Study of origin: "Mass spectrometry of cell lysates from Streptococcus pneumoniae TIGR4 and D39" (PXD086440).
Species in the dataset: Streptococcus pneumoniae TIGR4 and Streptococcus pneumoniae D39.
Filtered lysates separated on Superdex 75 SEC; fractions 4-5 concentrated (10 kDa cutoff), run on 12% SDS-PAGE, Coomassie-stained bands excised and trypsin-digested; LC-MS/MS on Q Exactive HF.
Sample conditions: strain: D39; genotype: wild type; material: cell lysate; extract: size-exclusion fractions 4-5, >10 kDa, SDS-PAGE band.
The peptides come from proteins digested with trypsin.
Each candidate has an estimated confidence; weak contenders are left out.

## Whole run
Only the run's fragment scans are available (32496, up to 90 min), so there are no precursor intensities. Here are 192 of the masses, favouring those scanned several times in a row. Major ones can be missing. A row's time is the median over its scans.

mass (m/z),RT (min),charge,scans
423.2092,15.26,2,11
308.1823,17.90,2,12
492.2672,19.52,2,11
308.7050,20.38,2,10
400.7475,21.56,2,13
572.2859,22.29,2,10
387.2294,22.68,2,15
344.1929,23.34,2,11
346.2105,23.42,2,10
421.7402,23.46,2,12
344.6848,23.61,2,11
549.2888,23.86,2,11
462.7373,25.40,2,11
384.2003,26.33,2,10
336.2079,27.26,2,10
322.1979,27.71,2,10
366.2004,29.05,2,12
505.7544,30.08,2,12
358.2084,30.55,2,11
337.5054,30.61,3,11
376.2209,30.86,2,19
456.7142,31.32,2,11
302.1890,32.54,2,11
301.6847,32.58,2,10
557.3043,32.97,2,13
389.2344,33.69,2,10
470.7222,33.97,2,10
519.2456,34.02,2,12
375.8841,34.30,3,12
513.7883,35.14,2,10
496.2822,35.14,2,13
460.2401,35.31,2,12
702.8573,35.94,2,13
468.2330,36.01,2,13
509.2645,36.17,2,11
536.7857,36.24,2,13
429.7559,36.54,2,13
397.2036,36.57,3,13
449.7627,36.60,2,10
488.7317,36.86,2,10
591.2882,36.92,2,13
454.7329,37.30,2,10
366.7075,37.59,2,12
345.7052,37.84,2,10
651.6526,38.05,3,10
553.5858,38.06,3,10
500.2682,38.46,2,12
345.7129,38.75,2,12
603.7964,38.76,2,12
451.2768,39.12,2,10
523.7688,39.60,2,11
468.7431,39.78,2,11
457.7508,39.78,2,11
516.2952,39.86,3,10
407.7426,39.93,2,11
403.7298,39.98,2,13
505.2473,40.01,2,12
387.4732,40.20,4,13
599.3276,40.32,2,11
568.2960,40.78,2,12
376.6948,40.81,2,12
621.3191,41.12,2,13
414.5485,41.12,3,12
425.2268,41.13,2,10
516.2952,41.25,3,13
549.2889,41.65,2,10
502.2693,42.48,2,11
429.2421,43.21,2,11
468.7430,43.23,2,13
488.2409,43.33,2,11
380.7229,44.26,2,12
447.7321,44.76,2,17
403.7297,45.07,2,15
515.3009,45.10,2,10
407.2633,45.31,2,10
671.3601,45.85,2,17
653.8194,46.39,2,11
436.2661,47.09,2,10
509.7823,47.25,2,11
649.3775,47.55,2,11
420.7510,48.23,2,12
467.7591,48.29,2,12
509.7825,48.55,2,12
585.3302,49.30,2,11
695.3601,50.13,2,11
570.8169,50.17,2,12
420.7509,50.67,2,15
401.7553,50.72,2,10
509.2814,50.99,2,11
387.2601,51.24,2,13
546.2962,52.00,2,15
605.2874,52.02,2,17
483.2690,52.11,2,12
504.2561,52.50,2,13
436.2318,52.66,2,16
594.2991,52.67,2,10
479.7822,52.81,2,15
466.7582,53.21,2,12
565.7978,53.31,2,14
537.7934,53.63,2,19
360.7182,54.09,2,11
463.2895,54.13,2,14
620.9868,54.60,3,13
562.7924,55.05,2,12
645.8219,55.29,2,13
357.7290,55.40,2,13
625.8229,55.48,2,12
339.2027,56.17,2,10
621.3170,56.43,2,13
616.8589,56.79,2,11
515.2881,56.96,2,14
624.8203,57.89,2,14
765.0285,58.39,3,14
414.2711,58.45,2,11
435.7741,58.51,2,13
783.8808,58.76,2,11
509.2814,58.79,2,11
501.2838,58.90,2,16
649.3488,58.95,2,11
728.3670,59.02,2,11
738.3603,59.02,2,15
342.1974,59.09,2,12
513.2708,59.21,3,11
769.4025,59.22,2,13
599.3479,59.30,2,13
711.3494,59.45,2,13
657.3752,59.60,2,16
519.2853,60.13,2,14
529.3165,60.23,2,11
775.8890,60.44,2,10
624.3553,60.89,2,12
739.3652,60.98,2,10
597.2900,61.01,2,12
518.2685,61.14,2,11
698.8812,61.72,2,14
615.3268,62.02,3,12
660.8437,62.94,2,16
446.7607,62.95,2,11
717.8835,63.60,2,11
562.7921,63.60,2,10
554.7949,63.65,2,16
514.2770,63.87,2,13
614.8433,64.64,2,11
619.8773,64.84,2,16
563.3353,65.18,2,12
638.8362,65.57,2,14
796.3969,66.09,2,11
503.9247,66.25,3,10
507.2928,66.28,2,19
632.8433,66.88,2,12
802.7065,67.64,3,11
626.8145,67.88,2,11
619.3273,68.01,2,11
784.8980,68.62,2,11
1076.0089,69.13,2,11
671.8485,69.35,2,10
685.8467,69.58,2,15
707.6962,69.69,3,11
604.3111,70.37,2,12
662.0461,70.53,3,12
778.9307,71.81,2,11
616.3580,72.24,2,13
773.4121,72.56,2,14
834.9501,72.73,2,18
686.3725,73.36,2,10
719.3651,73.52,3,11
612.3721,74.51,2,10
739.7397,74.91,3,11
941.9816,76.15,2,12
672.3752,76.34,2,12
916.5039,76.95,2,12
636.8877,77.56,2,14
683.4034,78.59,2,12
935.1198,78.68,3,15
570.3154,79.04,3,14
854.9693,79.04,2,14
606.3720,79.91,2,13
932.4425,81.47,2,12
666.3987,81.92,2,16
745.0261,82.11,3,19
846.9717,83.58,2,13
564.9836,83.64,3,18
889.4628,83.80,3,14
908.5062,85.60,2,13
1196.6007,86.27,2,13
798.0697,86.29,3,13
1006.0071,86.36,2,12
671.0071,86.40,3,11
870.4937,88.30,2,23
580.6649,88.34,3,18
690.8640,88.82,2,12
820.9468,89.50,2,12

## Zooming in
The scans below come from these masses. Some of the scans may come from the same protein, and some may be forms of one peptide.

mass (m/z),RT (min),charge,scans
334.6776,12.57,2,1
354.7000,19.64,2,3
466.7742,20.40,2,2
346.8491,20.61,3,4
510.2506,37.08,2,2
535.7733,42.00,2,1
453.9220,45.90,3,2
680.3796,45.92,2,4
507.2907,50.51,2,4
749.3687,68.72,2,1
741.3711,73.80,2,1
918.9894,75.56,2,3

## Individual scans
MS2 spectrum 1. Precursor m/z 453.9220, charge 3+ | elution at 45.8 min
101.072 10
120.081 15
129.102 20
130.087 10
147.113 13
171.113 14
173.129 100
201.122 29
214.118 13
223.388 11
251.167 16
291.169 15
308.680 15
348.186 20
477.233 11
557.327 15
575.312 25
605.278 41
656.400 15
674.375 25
Possible sequences: {"KTDLVVVGADAGSK": 0.90}
Annotation:
mz,ion
605.278,y7
129.102,y1-H2O
291.169,y3
656.400,b6
557.327,b5
147.113,y1
477.233,y5
130.087,y1-NH3

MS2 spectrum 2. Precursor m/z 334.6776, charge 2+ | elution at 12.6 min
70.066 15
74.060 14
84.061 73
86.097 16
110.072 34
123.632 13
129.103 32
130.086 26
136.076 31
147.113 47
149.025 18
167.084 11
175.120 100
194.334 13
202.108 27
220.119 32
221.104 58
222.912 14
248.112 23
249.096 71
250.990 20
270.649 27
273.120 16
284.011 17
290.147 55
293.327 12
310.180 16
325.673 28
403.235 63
Possible sequences: unknown

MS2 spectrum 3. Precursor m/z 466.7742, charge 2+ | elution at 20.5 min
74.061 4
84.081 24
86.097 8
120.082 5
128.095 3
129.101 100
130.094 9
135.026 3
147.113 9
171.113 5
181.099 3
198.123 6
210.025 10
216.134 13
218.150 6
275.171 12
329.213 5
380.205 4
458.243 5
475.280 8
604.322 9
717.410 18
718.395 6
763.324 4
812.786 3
Possible sequences: {"SKLESLGAK": 0.99}
Annotation:
mz,ion
129.101,y1-H2O
84.081,K-NH3 immonium
717.410,y7
216.134,b2
275.171,y3
604.322,y6
147.113,y1
475.280,y5
86.097,L/I immonium
218.150,y2
198.123,b2-H2O
329.213,b3

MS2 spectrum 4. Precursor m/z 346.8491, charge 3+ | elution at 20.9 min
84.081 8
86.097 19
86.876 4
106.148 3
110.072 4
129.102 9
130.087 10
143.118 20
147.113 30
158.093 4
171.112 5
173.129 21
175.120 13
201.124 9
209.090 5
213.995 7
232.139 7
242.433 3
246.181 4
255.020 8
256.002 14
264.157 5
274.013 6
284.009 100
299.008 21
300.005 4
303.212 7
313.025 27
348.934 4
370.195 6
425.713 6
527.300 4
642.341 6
Possible sequences: {"GLEPDSHKR": 0.99}
Annotation:
mz,ion
143.118,a2
86.097,L/I immonium
175.120,y1
84.081,K-NH3 immonium
303.212,y2
642.341,y5
370.195,y6^2
425.713,y7-H2O^2
264.157,y4^2
171.112,b2
527.300,y4
158.093,y1-NH3
110.072,H immonium

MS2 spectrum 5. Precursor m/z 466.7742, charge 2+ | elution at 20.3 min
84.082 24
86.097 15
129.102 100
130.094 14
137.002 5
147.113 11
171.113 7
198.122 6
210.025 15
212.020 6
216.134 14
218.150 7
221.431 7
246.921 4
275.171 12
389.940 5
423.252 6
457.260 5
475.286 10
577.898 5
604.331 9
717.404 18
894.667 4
Same precursor as scan 3 and at about the same time. Recurring here: that scan's b2, y1, y2, y3, y5 and y6.
Possible sequences: {"SKLESLGAK": 0.99}
Annotation:
mz,ion
129.102,y1-H2O
84.082,K-NH3 immonium
86.097,L/I immonium
216.134,b2
275.171,y3
147.113,y1
475.286,y5
604.331,y6
218.150,y2
198.122,b2-H2O

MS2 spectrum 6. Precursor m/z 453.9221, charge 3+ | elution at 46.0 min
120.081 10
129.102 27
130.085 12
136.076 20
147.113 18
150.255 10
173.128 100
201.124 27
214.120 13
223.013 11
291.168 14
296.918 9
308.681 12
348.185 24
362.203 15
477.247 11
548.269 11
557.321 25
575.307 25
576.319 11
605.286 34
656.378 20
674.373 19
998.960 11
The same precursor as scan 1 and at about the same time. The peaks in common include that scan's b5, y1, y3 and y7.
Possible sequences: {"KTDLVVVGADAGSK": 0.90}
Annotation:
mz,ion
605.286,y7
129.102,y1-H2O
557.321,b5
147.113,y1
362.203,y4
291.168,y3
130.085,y1-NH3
548.269,y6

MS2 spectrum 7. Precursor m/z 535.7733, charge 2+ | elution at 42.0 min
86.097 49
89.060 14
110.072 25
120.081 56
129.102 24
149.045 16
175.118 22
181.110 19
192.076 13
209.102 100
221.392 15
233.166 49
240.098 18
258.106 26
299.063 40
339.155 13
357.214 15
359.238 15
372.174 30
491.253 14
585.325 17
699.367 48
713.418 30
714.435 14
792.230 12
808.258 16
Possible sequences: {"AHYPQDAIR": 0.99}
Annotation:
mz,ion
209.102,b2
86.097,L/I immonium
110.072,H immonium
175.118,y1
181.110,a2
359.238,y3

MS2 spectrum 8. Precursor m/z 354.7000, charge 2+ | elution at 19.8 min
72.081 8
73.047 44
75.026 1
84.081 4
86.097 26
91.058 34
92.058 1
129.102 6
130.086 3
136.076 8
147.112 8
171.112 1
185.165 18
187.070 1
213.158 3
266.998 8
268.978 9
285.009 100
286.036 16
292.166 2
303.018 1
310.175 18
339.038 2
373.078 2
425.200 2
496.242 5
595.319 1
Possible sequences: no reliable match

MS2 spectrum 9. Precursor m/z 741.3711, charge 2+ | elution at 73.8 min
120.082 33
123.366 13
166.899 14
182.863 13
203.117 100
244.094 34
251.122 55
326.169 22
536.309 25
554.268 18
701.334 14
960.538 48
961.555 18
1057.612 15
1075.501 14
Possible sequences: {"FMQDPVEVEFIK": 0.60}
Annotation:
mz,ion
251.122,a2
960.538,y8
120.082,F immonium
536.309,y4
326.169,int PVE

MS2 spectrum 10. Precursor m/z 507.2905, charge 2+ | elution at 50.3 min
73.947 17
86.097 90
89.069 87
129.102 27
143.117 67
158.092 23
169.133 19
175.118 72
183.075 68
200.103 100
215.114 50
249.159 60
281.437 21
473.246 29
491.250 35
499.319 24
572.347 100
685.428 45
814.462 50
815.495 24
Possible sequences: {"AQELGIQVR": 0.99}
Annotation:
mz,ion
200.103,b2
572.347,y5
86.097,L/I immonium
175.118,y1
183.075,b2-NH3
814.462,y7
685.428,y6
158.092,y1-NH3

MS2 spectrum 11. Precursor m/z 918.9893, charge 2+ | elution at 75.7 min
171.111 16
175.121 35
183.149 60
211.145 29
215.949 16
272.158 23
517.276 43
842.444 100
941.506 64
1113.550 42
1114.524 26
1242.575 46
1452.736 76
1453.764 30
Possible sequences: {"LGLTPIEGDVPIDNLDR": 0.99}
Annotation:
mz,ion
842.444,y7
1452.736,y13
941.506,y8
183.149,int PI-CO
1242.575,y11
517.276,y4
1113.550,y10
175.121,y1
211.145,int PI
171.111,b2

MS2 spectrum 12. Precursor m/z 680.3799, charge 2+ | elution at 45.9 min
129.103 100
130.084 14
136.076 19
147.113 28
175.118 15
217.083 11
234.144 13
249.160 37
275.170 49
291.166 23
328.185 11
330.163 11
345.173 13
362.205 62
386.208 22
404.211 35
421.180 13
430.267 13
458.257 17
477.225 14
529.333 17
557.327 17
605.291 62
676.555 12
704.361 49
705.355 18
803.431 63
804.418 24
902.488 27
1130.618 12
The same neutral mass as scan 6, in a different charge state and at about the same time. Recurring here: scan 6's b5, y1, y3, y4 and y7.
Possible sequences: {"KTDLVVVGADAGSK": 0.99}
Annotation:
mz,ion
129.103,y1-H2O
803.431,y9
362.205,y4
605.291,y7
704.361,y8
147.113,y1
902.488,y10
291.166,y3
529.333,a5
557.327,b5
458.257,b4
477.225,y5
130.084,y1-NH3
430.267,a4
345.173,b3
234.144,y2
1130.618,y12
330.163,int TDL
217.083,int TD
328.185,int DLV

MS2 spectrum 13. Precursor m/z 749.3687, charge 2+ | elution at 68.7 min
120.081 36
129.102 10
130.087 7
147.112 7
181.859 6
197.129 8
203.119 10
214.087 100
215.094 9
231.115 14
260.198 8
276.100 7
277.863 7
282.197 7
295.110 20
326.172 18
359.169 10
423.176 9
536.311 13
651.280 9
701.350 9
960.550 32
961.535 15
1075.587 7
Possible sequences: {"FM[+15.9949]QDPVEVEFIK": 0.99}
Annotation:
mz,ion
120.081,F immonium
960.550,y8
295.110,b2
326.172,int PVE
231.115,b2-CH4SO
536.311,y4
129.102,y1-H2O
701.350,int PVEVEF
423.176,b3
260.198,y2
130.087,y1-NH3
147.112,y1
1075.587,y9

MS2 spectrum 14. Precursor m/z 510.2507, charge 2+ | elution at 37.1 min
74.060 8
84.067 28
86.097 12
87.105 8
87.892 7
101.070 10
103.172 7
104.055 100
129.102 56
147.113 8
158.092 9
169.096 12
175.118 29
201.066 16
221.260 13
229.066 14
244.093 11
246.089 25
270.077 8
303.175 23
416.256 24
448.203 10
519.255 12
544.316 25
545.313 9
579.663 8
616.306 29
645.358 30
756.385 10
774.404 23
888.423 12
Possible sequences: {"MNETQIQR": 0.99}
Annotation:
mz,ion
104.055,M immonium
645.358,y5
175.118,y1
544.316,y4
246.089,b2
416.256,y3
303.175,y2
774.404,y6
229.066,b2-NH3
86.097,L/I immonium
756.385,y6-H2O
101.070,Q immonium
158.092,y1-NH3
74.060,T immonium

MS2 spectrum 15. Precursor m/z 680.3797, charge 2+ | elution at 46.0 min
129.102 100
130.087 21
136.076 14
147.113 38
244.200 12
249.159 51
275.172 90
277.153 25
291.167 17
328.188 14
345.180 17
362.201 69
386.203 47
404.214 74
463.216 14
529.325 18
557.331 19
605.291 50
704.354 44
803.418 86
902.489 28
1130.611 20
Same neutral mass as scan 6, in a different charge state and at about the same time. The peaks in common include scan 6's b5, y1, y3, y4 and y7.
Possible sequences: {"KTDLVVVGADAGSK": 0.99}
Annotation:
mz,ion
129.102,y1-H2O
803.418,y9
362.201,y4
605.291,y7
704.354,y8
147.113,y1
902.489,y10
130.087,y1-NH3
1130.611,y12
557.331,b5
345.180,b3
291.167,y3
328.188,int DLV

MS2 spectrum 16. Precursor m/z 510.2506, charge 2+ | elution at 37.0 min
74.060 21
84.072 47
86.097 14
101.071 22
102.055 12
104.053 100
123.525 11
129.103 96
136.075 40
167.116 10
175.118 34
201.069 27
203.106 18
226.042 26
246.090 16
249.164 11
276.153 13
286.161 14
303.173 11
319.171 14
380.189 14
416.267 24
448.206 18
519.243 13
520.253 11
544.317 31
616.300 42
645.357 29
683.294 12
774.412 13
The same precursor as scan 14 and at about the same time. Recurring here: scan 14's b2, y1, y2, y3, y4, y5 and y6.
Possible sequences: {"MNETQIQR": 0.99}
Annotation:
mz,ion
104.053,M immonium
175.118,y1
544.317,y4
645.357,y5
416.267,y3
101.071,Q immonium
74.060,T immonium
246.090,b2
86.097,L/I immonium
774.412,y6
102.055,E immonium
303.173,y2

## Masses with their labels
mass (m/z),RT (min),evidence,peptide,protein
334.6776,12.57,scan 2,unknown,-
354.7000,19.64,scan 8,unknown,-
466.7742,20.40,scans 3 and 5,SKLESLGAK,ligA
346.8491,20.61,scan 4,GLEPDSHKR,gpsA
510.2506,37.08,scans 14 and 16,MNETQIQR,SPD_0576 (or a close relative)
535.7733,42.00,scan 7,AHYPQDAIR,SPD_0576 (or a close relative)
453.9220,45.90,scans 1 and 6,KTDLVVVGADAGSK,ligA
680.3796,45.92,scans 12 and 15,KTDLVVVGADAGSK,ligA
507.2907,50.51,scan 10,AQELGIQVR,ligA
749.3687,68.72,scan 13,FM[+15.9949]QDPVEVEFIK,SPD_0576 (or a close relative)
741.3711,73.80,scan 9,FMQDPVEVEFIK (uncertain),"SPD_0576 (or a close relative), if the peptide is right"
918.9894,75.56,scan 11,LGLTPIEGDVPIDNLDR,ilvE

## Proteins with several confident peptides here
- Scans 1, 3, 5, 6, 10, 12 and 15: 3 peptides of DNA ligase (ligA, Q97QT2). These scans cover residues 603-611, 619-632 and 636-644 of its 652 residues.
- Scans 7, 13, 14 and 16: 3 peptides of UPF0340 protein SPD_0576 (SPD_0576, Q04LM3). These scans cover residues 1-8, 116-127 and 177-185 of its 187 residues. Each could also come from a close relative. Scan 9 may belong here too.